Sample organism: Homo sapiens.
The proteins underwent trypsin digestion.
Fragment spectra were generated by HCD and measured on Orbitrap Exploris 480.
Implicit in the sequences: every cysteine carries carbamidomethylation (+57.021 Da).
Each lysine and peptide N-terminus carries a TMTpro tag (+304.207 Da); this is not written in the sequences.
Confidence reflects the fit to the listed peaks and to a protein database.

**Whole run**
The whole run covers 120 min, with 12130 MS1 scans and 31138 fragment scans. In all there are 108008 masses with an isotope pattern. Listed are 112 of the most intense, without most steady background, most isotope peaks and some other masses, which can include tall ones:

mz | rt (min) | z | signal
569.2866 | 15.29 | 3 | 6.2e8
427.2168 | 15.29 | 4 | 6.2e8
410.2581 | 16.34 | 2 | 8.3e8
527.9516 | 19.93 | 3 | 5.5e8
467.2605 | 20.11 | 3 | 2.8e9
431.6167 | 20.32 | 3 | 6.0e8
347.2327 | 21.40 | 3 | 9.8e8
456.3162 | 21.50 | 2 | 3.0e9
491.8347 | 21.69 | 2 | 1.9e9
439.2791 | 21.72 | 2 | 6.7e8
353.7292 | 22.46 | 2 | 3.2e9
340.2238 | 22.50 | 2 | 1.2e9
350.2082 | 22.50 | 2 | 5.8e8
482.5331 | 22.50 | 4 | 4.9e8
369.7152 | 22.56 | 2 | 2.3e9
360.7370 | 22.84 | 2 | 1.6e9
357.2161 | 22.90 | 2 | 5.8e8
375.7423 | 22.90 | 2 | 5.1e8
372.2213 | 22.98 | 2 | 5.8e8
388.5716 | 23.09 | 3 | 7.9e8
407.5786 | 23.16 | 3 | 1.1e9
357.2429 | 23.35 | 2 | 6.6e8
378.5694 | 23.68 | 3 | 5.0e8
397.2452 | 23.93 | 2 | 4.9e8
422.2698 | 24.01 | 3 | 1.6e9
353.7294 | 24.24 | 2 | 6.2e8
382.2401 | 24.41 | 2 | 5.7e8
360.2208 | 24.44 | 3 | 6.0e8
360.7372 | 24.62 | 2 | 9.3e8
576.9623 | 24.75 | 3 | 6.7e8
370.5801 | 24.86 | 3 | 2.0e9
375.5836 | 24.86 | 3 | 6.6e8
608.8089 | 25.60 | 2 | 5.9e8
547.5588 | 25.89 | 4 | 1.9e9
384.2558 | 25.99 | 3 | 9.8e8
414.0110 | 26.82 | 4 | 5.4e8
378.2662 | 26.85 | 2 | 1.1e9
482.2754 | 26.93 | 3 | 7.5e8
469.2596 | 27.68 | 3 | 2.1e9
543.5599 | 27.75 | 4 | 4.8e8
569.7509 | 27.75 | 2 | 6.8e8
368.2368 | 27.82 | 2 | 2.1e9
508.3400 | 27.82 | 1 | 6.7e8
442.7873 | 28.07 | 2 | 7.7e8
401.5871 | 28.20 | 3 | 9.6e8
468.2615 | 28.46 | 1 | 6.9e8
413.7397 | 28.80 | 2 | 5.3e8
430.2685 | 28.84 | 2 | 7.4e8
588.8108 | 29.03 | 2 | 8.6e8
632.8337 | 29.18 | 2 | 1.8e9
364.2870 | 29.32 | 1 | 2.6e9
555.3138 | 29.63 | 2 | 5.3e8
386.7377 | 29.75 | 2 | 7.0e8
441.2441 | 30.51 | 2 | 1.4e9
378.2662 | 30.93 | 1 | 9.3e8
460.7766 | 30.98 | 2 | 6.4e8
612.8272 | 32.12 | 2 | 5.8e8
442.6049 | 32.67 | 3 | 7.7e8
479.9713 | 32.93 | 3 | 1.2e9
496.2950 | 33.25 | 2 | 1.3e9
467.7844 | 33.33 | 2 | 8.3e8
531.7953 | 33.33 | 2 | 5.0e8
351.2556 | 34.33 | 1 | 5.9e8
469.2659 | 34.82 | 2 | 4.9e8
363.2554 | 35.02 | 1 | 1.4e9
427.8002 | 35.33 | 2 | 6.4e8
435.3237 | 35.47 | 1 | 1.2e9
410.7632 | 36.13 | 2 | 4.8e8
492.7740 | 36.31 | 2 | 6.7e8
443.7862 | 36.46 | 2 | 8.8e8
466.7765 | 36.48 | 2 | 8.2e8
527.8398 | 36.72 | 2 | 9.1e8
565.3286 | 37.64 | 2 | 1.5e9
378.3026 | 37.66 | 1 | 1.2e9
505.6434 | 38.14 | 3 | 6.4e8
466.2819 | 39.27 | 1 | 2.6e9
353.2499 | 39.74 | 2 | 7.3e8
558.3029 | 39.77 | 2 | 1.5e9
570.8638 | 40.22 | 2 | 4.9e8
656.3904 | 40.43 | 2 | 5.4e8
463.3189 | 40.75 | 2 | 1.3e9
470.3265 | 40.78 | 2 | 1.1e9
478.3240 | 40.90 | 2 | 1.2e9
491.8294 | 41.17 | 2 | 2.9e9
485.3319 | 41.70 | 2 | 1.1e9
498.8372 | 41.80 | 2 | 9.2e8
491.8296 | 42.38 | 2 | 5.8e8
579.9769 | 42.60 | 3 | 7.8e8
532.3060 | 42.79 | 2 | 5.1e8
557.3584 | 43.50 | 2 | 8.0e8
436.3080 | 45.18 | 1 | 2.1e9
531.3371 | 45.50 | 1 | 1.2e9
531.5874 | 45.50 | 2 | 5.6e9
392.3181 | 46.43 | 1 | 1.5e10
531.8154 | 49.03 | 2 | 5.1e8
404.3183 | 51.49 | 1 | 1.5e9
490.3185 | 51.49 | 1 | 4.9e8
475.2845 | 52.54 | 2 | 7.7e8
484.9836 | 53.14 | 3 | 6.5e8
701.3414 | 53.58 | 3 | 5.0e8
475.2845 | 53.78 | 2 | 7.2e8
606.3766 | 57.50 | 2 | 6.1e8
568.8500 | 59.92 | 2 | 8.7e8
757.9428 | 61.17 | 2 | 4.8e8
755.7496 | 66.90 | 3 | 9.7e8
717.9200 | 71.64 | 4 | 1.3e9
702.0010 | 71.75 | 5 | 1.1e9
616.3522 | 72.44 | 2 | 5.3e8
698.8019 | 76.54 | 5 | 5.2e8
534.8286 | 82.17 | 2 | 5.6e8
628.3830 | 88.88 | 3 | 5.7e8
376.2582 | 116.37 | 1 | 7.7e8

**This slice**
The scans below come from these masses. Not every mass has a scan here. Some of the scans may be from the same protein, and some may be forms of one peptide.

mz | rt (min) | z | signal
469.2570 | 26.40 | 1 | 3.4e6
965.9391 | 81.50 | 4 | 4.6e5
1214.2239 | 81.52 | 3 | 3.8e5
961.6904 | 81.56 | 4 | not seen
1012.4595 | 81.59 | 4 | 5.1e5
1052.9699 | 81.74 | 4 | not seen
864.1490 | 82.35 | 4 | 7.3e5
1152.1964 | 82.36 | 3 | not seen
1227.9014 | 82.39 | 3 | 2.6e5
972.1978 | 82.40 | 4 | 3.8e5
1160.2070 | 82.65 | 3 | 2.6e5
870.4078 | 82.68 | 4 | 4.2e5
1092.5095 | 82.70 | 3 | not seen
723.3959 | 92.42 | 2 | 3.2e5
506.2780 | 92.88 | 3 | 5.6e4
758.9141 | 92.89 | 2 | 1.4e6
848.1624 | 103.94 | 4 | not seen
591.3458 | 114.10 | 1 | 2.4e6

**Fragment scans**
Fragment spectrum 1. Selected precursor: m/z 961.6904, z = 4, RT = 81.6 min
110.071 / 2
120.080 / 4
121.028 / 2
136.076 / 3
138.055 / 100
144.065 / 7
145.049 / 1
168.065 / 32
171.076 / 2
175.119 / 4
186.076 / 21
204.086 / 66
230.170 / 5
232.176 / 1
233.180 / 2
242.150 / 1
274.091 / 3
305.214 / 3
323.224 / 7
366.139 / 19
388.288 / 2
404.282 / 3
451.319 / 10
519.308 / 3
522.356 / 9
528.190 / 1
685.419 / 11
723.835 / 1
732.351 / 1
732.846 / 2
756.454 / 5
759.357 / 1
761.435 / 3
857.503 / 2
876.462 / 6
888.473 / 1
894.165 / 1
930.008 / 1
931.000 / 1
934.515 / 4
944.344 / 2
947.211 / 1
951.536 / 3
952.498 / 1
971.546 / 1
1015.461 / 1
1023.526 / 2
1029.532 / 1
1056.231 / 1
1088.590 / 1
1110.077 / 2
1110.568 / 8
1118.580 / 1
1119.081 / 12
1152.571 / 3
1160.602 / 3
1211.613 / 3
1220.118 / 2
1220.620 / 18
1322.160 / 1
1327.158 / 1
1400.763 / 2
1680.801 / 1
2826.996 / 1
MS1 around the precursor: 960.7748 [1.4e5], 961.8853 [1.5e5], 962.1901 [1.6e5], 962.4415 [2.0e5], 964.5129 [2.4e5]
Proposed peptides: {"VDLEDFENNTAYAK with an N-glycan of about 1607 Da, composition not settled": 0.90}
From: Microfibril-associated glycoprotein 4 (MFAP4, P55083)
Annotation: 120.080 imm(F) | 136.076 imm(Y) | 138.055 HexNAc fragment oxonium | 144.065 HexNAc fragment oxonium | 168.065 HexNAc-2H2O oxonium | 186.076 HexNAc-H2O oxonium | 204.086 HexNAc oxonium | 305.214 intact tag | 366.139 HexHexNAc oxonium | 404.282 b1 | 451.319 y1 | 519.308 b2 | 522.356 y2 | 528.190 Hex2HexNAc oxonium | 685.419 y3 | 756.454 y4 | 761.435 b4 | 857.503 y5 | 876.462 b5 | 971.546 y6 | 1023.526 b6 | 1119.081 Y0 2+ | 1152.571 b7 | 1220.620 Y1 2+ | 1322.160 Y2 2+

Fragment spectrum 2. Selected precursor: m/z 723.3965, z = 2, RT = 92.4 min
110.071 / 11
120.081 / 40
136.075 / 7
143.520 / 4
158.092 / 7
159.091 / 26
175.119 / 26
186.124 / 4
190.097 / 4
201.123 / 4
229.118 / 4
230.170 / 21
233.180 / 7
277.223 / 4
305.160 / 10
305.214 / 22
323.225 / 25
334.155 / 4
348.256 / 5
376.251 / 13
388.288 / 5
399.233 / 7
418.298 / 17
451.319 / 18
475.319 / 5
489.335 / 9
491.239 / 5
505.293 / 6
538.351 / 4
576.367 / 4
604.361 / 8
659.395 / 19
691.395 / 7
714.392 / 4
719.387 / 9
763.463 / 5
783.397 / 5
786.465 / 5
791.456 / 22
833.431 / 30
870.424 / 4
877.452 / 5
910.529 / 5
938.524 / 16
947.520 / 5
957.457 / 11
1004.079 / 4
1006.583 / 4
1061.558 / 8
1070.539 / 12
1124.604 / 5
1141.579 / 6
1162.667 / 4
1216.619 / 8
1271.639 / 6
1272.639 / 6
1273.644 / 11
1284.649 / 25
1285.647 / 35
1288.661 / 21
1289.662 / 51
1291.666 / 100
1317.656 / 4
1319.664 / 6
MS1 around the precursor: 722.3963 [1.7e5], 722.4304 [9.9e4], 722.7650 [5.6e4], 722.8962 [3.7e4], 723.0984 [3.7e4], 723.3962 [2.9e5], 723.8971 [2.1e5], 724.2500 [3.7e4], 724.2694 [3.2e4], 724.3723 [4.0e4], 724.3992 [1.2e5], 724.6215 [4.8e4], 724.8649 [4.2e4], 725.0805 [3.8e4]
Proposed peptides: {"ALSSGAFWFR": 0.99}
From: Microfibril-associated glycoprotein 4 (MFAP4, P55083)
Annotation: 120.081 imm(F) | 158.092 y1-NH3 | 159.091 imm(W) | 175.119 y1 | 305.160 y2-NH3 | 305.214 intact tag | 348.256 a1 | 376.251 b1 | 489.335 b2 | 491.239 y3-NH3 | 576.367 b3 | 714.392 parent-H2O 2+ | 763.463 a6 | 783.397 y6 | 791.456 b6 | 870.424 y7 | 910.529 a7 | 938.524 b7 | 957.457 y8 | 1070.539 y9 | 1124.604 b8

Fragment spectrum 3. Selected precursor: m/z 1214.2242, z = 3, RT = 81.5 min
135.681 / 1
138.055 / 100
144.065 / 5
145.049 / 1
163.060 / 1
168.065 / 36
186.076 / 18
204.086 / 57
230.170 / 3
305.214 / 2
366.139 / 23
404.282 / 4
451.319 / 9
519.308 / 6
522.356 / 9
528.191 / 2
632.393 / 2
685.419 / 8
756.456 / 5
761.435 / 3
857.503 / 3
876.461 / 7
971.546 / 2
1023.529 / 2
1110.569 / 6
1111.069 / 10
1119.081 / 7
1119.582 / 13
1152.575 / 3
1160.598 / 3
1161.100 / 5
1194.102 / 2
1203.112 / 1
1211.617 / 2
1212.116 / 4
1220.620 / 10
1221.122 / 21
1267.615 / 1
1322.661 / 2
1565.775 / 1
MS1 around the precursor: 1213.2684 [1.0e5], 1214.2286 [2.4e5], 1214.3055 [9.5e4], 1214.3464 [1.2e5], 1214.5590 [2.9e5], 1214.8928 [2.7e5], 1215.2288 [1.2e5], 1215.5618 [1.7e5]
Proposed peptides: {"VDLEDFENNTAYAK, glycosylated (about 1403 Da of glycan, composition uncertain)": 0.90}
From: Microfibril-associated glycoprotein 4 (MFAP4, P55083)
Annotation: 138.055 HexNAc fragment oxonium | 144.065 HexNAc fragment oxonium | 168.065 HexNAc-2H2O oxonium | 186.076 HexNAc-H2O oxonium | 204.086 HexNAc oxonium | 305.214 intact tag | 366.139 HexHexNAc oxonium | 404.282 b1 | 451.319 y1 | 519.308 b2 | 522.356 y2 | 528.191 Hex2HexNAc oxonium | 632.393 b3 | 685.419 y3 | 756.456 y4 | 761.435 b4 | 857.503 y5 | 876.461 b5 | 971.546 y6 | 1023.529 b6 | 1119.081 Y0 2+ | 1119.582 Y0 2+ 13C | 1152.575 b7 | 1220.620 Y1 2+ | 1221.122 Y1 2+ 13C

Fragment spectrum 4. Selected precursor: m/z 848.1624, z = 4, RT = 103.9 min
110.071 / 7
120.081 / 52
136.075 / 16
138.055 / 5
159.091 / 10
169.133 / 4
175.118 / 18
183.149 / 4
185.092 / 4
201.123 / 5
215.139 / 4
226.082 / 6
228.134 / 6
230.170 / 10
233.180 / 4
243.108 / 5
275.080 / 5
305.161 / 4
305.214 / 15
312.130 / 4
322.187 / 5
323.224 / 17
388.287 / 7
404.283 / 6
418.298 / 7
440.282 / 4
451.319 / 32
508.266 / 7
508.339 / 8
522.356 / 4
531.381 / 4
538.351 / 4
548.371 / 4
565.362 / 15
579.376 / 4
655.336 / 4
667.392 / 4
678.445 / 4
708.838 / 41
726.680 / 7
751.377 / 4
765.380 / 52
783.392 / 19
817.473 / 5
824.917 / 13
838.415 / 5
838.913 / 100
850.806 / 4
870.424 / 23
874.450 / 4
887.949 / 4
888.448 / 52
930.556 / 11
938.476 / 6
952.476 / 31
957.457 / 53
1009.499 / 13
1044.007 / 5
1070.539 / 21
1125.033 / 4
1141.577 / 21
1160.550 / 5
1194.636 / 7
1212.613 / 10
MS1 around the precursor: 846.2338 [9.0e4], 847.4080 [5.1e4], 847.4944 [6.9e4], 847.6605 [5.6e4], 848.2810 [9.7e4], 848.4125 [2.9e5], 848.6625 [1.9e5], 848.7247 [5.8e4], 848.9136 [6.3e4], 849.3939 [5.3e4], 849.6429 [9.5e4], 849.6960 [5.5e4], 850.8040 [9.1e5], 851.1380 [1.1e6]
Against scan 2, this peptide measures about 1943.84 Da heavier. The peaks in common include that scan's y1, y6, y7, y8 and y9.
Proposed peptides: {"FSTFDRDQDLFVQNCAALSSGAFWFR": 0.99}
From: Microfibril-associated glycoprotein 4 (MFAP4, P55083)
Annotation: 120.081 imm(F) | 159.091 imm(W) | 175.118 y1 | 201.123 internal-LS | 228.134 internal-VQ | 243.108 internal-QN | 275.080 internal-NC | 305.161 y2-NH3 | 305.214 intact tag | 322.187 y2 | 508.266 y3 | 655.336 y4 | 708.838 b9 2+ | 765.380 b10 2+ | 783.392 y6 | 838.913 b11 2+ | 870.424 y7 | 888.448 b12 2+ | 952.476 b13 2+ | 957.457 y8 | 1009.499 b14 2+ | 1070.539 y9 | 1125.033 b16 2+ | 1141.577 y10 | 1160.550 b17 2+ | 1212.613 y11

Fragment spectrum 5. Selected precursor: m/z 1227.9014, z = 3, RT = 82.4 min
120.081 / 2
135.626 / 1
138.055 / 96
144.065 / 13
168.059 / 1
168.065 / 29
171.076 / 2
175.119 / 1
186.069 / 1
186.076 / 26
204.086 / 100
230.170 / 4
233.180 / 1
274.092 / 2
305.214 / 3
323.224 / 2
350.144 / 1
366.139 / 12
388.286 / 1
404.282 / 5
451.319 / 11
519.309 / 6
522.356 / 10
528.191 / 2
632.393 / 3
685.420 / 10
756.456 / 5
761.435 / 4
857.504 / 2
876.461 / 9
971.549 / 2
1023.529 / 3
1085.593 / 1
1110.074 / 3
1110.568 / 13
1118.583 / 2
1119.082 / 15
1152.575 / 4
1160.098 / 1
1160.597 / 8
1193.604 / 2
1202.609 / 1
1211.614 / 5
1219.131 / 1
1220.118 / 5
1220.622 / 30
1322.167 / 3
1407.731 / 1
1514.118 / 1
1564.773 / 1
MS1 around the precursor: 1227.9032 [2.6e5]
Proposed peptides: {"VDLEDFENNTAYAK carrying about 1445 Da of N-glycan of unsettled composition": 0.90}
From: Microfibril-associated glycoprotein 4 (MFAP4, P55083)
Annotation: 120.081 imm(F) | 138.055 HexNAc fragment oxonium | 144.065 HexNAc fragment oxonium | 168.065 HexNAc-2H2O oxonium | 186.076 HexNAc-H2O oxonium | 204.086 HexNAc oxonium | 305.214 intact tag | 366.139 HexHexNAc oxonium | 404.282 b1 | 451.319 y1 | 519.309 b2 | 522.356 y2 | 528.191 Hex2HexNAc oxonium | 632.393 b3 | 685.420 y3 | 756.456 y4 | 761.435 b4 | 857.504 y5 | 876.461 b5 | 971.549 y6 | 1023.529 b6 | 1085.593 y7 | 1119.082 Y0 2+ | 1152.575 b7 | 1220.622 Y1 2+ | 1322.167 Y2 2+

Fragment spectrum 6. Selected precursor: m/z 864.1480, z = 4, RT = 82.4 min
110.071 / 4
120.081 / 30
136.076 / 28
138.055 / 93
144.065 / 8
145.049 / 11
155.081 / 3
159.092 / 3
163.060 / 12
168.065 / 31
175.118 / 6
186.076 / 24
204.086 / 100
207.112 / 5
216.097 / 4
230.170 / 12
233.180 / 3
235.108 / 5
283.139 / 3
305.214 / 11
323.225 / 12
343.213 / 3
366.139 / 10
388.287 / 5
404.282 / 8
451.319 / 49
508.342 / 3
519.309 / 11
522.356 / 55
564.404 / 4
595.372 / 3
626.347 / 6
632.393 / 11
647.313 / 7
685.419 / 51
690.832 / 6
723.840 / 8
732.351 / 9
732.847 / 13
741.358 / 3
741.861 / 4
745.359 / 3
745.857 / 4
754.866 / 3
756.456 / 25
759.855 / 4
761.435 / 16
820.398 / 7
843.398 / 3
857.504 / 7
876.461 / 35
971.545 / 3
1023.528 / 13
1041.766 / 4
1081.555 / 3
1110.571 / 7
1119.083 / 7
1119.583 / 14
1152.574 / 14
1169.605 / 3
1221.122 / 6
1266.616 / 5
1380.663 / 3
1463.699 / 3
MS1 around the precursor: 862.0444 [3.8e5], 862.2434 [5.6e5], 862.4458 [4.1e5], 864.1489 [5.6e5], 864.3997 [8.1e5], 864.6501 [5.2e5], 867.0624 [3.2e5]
Proposed peptides: no peptide assigned

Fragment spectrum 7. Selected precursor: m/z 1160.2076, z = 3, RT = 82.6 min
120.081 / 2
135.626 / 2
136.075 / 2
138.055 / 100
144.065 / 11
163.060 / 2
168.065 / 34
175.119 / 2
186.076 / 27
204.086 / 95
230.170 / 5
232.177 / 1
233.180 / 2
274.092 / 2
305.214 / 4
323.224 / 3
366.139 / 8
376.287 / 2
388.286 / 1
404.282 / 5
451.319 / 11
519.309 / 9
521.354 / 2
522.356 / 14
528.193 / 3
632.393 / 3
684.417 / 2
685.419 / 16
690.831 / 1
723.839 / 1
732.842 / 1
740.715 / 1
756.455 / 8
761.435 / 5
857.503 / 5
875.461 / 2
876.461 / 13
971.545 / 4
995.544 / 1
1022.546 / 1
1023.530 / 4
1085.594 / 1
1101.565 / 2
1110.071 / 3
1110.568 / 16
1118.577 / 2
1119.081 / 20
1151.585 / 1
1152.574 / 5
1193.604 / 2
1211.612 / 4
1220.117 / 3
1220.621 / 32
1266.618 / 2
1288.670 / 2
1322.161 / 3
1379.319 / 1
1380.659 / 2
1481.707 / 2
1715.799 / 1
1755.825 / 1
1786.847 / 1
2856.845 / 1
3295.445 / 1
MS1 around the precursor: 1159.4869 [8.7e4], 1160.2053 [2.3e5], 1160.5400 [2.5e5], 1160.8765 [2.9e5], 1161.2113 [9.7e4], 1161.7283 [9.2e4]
Proposed peptides: {"VDLEDFENNTAYAK carrying about 1241 Da of N-glycan of unsettled composition": 0.90}
From: Microfibril-associated glycoprotein 4 (MFAP4, P55083)
Annotation: 120.081 imm(F) | 136.075 imm(Y) | 138.055 HexNAc fragment oxonium | 144.065 HexNAc fragment oxonium | 168.065 HexNAc-2H2O oxonium | 186.076 HexNAc-H2O oxonium | 204.086 HexNAc oxonium | 305.214 intact tag | 366.139 HexHexNAc oxonium | 376.287 a1 | 404.282 b1 | 451.319 y1 | 519.309 b2 | 522.356 y2 | 528.193 Hex2HexNAc oxonium | 632.393 b3 | 685.419 y3 | 756.455 y4 | 761.435 b4 | 857.503 y5 | 876.461 b5 | 971.545 y6 | 1023.530 b6 | 1085.594 y7 | 1119.081 Y0 2+ | 1152.574 b7 | 1220.621 Y1 2+ | 1266.618 b8 | 1322.161 Y2 2+ | 1380.659 b9 | 1481.707 b10 | 1715.799 b12 | 1786.847 b13

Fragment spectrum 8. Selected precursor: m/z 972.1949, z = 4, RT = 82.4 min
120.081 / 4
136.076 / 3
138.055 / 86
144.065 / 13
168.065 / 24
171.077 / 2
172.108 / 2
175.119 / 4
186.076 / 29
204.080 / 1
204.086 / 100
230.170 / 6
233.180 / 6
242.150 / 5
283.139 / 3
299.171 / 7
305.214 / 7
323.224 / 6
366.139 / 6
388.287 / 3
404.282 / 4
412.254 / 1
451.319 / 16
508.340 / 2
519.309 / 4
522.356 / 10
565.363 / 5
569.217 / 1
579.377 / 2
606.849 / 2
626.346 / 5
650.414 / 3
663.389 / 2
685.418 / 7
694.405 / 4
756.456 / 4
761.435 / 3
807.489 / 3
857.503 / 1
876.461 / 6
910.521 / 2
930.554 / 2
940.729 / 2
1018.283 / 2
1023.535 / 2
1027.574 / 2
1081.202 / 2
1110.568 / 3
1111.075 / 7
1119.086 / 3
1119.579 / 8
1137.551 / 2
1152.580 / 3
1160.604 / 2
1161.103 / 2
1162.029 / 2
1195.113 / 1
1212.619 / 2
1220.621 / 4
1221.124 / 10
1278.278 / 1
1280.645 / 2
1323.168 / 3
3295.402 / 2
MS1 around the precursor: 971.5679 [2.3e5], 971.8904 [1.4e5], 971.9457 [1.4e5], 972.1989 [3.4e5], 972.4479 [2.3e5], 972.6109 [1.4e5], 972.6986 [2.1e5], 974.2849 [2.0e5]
Proposed peptides: {"VDLEDFENNTAYAK with an N-glycan of about 1648 Da, composition not settled, taking the precursor as the M+1 isotope peak": 0.90}
From: Microfibril-associated glycoprotein 4 (MFAP4, P55083)
Annotation: 120.081 imm(F) | 136.076 imm(Y) | 138.055 HexNAc fragment oxonium | 144.065 HexNAc fragment oxonium | 168.065 HexNAc-2H2O oxonium | 186.076 HexNAc-H2O oxonium | 204.086 HexNAc oxonium | 305.214 intact tag | 366.139 HexHexNAc oxonium | 404.282 b1 | 451.319 y1 | 519.309 b2 | 522.356 y2 | 685.418 y3 | 756.456 y4 | 761.435 b4 | 857.503 y5 | 876.461 b5 | 1023.535 b6 | 1119.086 Y0 2+ | 1152.580 b7 | 1220.621 Y1 2+ | 1221.124 Y1 2+ 13C

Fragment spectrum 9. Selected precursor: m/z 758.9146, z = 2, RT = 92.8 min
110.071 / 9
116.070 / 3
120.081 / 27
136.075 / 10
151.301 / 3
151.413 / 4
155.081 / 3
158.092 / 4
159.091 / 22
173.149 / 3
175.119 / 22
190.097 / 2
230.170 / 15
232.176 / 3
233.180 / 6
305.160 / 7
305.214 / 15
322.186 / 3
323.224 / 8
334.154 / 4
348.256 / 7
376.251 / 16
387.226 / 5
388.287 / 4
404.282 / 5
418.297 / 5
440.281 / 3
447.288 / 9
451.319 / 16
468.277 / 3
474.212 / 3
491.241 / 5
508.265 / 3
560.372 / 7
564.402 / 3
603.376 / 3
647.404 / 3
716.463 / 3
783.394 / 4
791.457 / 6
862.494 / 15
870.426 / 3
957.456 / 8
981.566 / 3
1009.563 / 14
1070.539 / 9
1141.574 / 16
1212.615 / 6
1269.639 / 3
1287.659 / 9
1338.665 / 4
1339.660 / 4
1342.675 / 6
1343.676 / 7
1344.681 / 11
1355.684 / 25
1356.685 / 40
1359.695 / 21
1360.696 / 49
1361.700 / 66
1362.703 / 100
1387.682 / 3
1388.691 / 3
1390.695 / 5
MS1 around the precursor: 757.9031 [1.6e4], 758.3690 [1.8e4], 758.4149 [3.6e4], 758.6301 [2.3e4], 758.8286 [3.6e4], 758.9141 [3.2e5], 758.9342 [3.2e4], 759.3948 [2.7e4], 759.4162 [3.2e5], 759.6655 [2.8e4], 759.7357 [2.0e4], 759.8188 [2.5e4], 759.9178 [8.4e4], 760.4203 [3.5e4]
Against scan 2, the neutral mass is about 71.04 Da heavier. Shared peaks include scan 2's b1, y1, y6, y7, y8 and y9. Shifted by that mass: that scan's b2 to 560.372 (b3 here), b3 to 647.404 (b4 here), b6 to 862.494 (b7 here), b7 to 1009.563 (b8 here).
Proposed peptides: {"AALSSGAFWFR": 0.99}
From: Microfibril-associated glycoprotein 4 (MFAP4, P55083)
Annotation: 120.081 imm(F) | 158.092 y1-NH3 | 159.091 imm(W) | 175.119 y1 | 305.160 y2-NH3 | 305.214 intact tag | 322.186 y2 | 348.256 a1 | 376.251 b1 | 447.288 b2 | 491.241 y3-NH3 | 508.265 y3 | 560.372 b3 | 647.404 b4 | 783.394 y6 | 791.457 b6 | 862.494 b7 | 870.426 y7 | 957.456 y8 | 981.566 a8 | 1009.563 b8 | 1070.539 y9 | 1141.574 y10

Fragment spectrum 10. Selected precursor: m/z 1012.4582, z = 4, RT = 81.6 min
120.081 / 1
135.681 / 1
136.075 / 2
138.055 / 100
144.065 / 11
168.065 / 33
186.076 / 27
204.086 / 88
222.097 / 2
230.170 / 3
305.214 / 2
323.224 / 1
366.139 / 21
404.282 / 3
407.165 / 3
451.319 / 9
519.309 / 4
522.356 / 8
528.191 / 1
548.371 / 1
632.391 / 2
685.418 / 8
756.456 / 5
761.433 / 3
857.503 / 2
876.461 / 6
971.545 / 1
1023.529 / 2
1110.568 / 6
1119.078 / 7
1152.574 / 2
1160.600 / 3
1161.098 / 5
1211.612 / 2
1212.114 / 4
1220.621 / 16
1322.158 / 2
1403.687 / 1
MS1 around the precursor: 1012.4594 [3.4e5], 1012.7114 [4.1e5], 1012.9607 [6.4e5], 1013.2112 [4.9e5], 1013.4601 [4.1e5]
Proposed peptides: {"VDLEDFENNTAYAK carrying about 1810 Da of N-glycan of unsettled composition": 0.90}
From: Microfibril-associated glycoprotein 4 (MFAP4, P55083)
Annotation: 120.081 imm(F) | 136.075 imm(Y) | 138.055 HexNAc fragment oxonium | 144.065 HexNAc fragment oxonium | 168.065 HexNAc-2H2O oxonium | 186.076 HexNAc-H2O oxonium | 204.086 HexNAc oxonium | 305.214 intact tag | 366.139 HexHexNAc oxonium | 404.282 b1 | 451.319 y1 | 519.309 b2 | 522.356 y2 | 528.191 Hex2HexNAc oxonium | 632.391 b3 | 685.418 y3 | 756.456 y4 | 761.433 b4 | 857.503 y5 | 876.461 b5 | 971.545 y6 | 1023.529 b6 | 1119.078 Y0 2+ | 1152.574 b7 | 1220.621 Y1 2+ | 1322.158 Y2 2+

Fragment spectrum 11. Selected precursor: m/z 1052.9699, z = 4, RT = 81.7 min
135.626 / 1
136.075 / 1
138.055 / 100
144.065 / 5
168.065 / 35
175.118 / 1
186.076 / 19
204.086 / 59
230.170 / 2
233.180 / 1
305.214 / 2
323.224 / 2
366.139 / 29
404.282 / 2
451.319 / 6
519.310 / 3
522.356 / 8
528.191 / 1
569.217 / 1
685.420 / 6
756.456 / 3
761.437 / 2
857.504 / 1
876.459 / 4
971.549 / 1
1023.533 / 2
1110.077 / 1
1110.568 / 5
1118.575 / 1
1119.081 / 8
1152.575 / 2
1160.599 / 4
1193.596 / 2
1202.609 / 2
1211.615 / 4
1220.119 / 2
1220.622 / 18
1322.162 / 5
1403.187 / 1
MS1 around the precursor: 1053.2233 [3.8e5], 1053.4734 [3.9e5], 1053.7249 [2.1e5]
Proposed peptides: {"VDLEDFENNTAYAK plus an N-glycan near 1972 Da; its composition is open": 0.90}
From: Microfibril-associated glycoprotein 4 (MFAP4, P55083)
Annotation: 136.075 imm(Y) | 138.055 HexNAc fragment oxonium | 144.065 HexNAc fragment oxonium | 168.065 HexNAc-2H2O oxonium | 186.076 HexNAc-H2O oxonium | 204.086 HexNAc oxonium | 305.214 intact tag | 366.139 HexHexNAc oxonium | 404.282 b1 | 451.319 y1 | 519.310 b2 | 522.356 y2 | 528.191 Hex2HexNAc oxonium | 685.420 y3 | 756.456 y4 | 761.437 b4 | 857.504 y5 | 876.459 b5 | 971.549 y6 | 1023.533 b6 | 1119.081 Y0 2+ | 1152.575 b7 | 1220.622 Y1 2+ | 1322.162 Y2 2+ | 1403.187 Y3 2+

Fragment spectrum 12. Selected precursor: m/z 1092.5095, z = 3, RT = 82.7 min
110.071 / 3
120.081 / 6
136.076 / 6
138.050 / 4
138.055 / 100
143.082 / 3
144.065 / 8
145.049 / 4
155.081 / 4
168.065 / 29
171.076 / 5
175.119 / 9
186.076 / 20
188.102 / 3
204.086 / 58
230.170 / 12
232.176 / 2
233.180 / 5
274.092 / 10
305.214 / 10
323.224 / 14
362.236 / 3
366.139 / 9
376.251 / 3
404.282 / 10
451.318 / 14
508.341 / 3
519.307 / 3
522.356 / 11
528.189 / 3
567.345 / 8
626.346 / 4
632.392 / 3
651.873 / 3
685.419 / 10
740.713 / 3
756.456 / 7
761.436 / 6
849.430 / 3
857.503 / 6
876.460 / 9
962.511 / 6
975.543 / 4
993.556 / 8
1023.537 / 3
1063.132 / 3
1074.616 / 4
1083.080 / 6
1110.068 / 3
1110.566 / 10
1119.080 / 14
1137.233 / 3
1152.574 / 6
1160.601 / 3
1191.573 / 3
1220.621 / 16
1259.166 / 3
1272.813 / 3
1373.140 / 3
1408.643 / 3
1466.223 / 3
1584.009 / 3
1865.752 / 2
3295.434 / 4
Proposed peptides: {"VDLEDFENNTAYAK, glycosylated (about 1038 Da of glycan, composition uncertain)": 0.90}
From: Microfibril-associated glycoprotein 4 (MFAP4, P55083)
Annotation: 120.081 imm(F) | 136.076 imm(Y) | 138.055 HexNAc fragment oxonium | 144.065 HexNAc fragment oxonium | 168.065 HexNAc-2H2O oxonium | 186.076 HexNAc-H2O oxonium | 204.086 HexNAc oxonium | 305.214 intact tag | 366.139 HexHexNAc oxonium | 404.282 b1 | 451.318 y1 | 519.307 b2 | 522.356 y2 | 528.189 Hex2HexNAc oxonium | 632.392 b3 | 685.419 y3 | 756.456 y4 | 761.436 b4 | 857.503 y5 | 876.460 b5 | 1023.537 b6 | 1119.080 Y0 2+ | 1152.574 b7 | 1220.621 Y1 2+

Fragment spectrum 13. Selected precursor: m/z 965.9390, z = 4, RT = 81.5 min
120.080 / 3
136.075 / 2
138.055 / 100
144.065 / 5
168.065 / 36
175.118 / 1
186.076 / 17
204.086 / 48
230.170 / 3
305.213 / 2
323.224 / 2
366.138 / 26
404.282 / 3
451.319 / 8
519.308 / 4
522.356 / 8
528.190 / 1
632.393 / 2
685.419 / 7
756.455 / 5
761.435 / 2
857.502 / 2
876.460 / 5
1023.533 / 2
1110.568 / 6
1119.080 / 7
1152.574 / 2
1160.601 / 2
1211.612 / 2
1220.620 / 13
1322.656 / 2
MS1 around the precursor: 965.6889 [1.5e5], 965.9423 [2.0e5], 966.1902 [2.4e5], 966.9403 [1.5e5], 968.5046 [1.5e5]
Proposed peptides: {"VDLEDFEN(HexNAc4Hex5)NTAYAK as its M+1 isotope": 0.90}
From: Microfibril-associated glycoprotein 4 (MFAP4, P55083)
Annotation: 120.080 imm(F) | 136.075 imm(Y) | 138.055 HexNAc fragment oxonium | 144.065 HexNAc fragment oxonium | 168.065 HexNAc-2H2O oxonium | 186.076 HexNAc-H2O oxonium | 204.086 HexNAc oxonium | 305.213 intact tag | 366.138 HexHexNAc oxonium | 404.282 b1 | 451.319 y1 | 519.308 b2 | 522.356 y2 | 528.190 Hex2HexNAc oxonium | 632.393 b3 | 685.419 y3 | 756.455 y4 | 761.435 b4 | 857.502 y5 | 876.460 b5 | 1023.533 b6 | 1119.080 Y0 2+ | 1152.574 b7 | 1220.620 Y1 2+

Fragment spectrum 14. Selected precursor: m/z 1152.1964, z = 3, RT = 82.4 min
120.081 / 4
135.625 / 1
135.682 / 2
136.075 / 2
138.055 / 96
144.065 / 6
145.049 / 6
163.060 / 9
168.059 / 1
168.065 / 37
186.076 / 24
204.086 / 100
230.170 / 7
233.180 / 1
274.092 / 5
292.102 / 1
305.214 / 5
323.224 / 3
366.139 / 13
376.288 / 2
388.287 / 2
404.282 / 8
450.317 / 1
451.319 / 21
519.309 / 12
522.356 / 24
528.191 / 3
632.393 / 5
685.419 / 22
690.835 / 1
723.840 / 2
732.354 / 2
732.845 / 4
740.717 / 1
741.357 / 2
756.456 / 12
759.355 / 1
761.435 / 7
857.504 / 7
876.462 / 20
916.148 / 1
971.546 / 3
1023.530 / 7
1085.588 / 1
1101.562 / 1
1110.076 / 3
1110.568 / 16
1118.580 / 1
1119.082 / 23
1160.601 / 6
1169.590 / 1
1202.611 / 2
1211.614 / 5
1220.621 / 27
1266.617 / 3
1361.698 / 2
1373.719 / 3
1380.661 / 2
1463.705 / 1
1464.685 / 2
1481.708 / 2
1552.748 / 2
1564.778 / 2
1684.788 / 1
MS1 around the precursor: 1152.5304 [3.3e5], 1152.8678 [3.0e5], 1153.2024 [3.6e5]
Proposed peptides: {"VDLEDFENNTAYAK with an N-glycan of about 1216 Da, composition not settled, taking the precursor as the M+1 isotope peak": 0.90}
From: Microfibril-associated glycoprotein 4 (MFAP4, P55083)
Annotation: 120.081 imm(F) | 136.075 imm(Y) | 138.055 HexNAc fragment oxonium | 144.065 HexNAc fragment oxonium | 168.065 HexNAc-2H2O oxonium | 186.076 HexNAc-H2O oxonium | 204.086 HexNAc oxonium | 305.214 intact tag | 366.139 HexHexNAc oxonium | 376.288 a1 | 404.282 b1 | 451.319 y1 | 519.309 b2 | 522.356 y2 | 528.191 Hex2HexNAc oxonium | 632.393 b3 | 685.419 y3 | 756.456 y4 | 761.435 b4 | 857.504 y5 | 876.462 b5 | 971.546 y6 | 1023.530 b6 | 1085.588 y7 | 1119.082 Y0 2+ | 1220.621 Y1 2+ | 1266.617 b8 | 1361.698 y9 | 1380.661 b9 | 1463.705 b10-H2O | 1464.685 b10-NH3 | 1481.708 b10 | 1552.748 b11

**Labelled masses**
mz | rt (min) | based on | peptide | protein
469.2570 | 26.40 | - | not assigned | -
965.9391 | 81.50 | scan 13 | VDLEDFEN(HexNAc4Hex5)NTAYAK as its M+1 isotope | MFAP4
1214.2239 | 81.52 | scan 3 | VDLEDFENNTAYAK with an N-glycan of about 1403 Da, composition not settled | MFAP4
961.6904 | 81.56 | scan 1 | VDLEDFENNTAYAK plus an N-glycan near 1607 Da; its composition is open | MFAP4
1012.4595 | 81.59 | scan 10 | VDLEDFENNTAYAK, glycosylated (about 1810 Da of glycan, composition uncertain) | MFAP4
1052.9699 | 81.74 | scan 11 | VDLEDFENNTAYAK plus an N-glycan near 1972 Da; its composition is open | MFAP4
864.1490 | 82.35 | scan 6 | not assigned | -
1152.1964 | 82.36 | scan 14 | VDLEDFENNTAYAK, glycosylated (about 1216 Da of glycan, composition uncertain), taking the precursor as the M+1 isotope peak | MFAP4
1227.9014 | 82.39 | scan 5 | VDLEDFENNTAYAK, glycosylated (about 1445 Da of glycan, composition uncertain) | MFAP4
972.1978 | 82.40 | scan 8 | VDLEDFENNTAYAK carrying about 1648 Da of N-glycan of unsettled composition, taking the precursor as the M+1 isotope peak | MFAP4
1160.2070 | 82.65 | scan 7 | VDLEDFENNTAYAK carrying about 1241 Da of N-glycan of unsettled composition | MFAP4
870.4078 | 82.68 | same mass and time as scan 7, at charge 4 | VDLEDFENNTAYAK plus an N-glycan near 1241 Da; its composition is open | MFAP4
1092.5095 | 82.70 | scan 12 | VDLEDFENNTAYAK, glycosylated (about 1038 Da of glycan, composition uncertain) | MFAP4
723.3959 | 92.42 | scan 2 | ALSSGAFWFR | MFAP4
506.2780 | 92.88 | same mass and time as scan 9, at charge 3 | AALSSGAFWFR | MFAP4
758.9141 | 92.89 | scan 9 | AALSSGAFWFR | MFAP4
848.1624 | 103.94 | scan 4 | FSTFDRDQDLFVQNCAALSSGAFWFR | MFAP4
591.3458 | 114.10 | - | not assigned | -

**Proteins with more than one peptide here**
- Scans 1, 2, 3, 4, 5, 7, 8, 9, 10, 11, 12, 13 and 14: 4 peptides of Microfibril-associated glycoprotein 4 (MFAP4, P55083). These scans cover residues 130-143 and 185-210 of its 255 residues.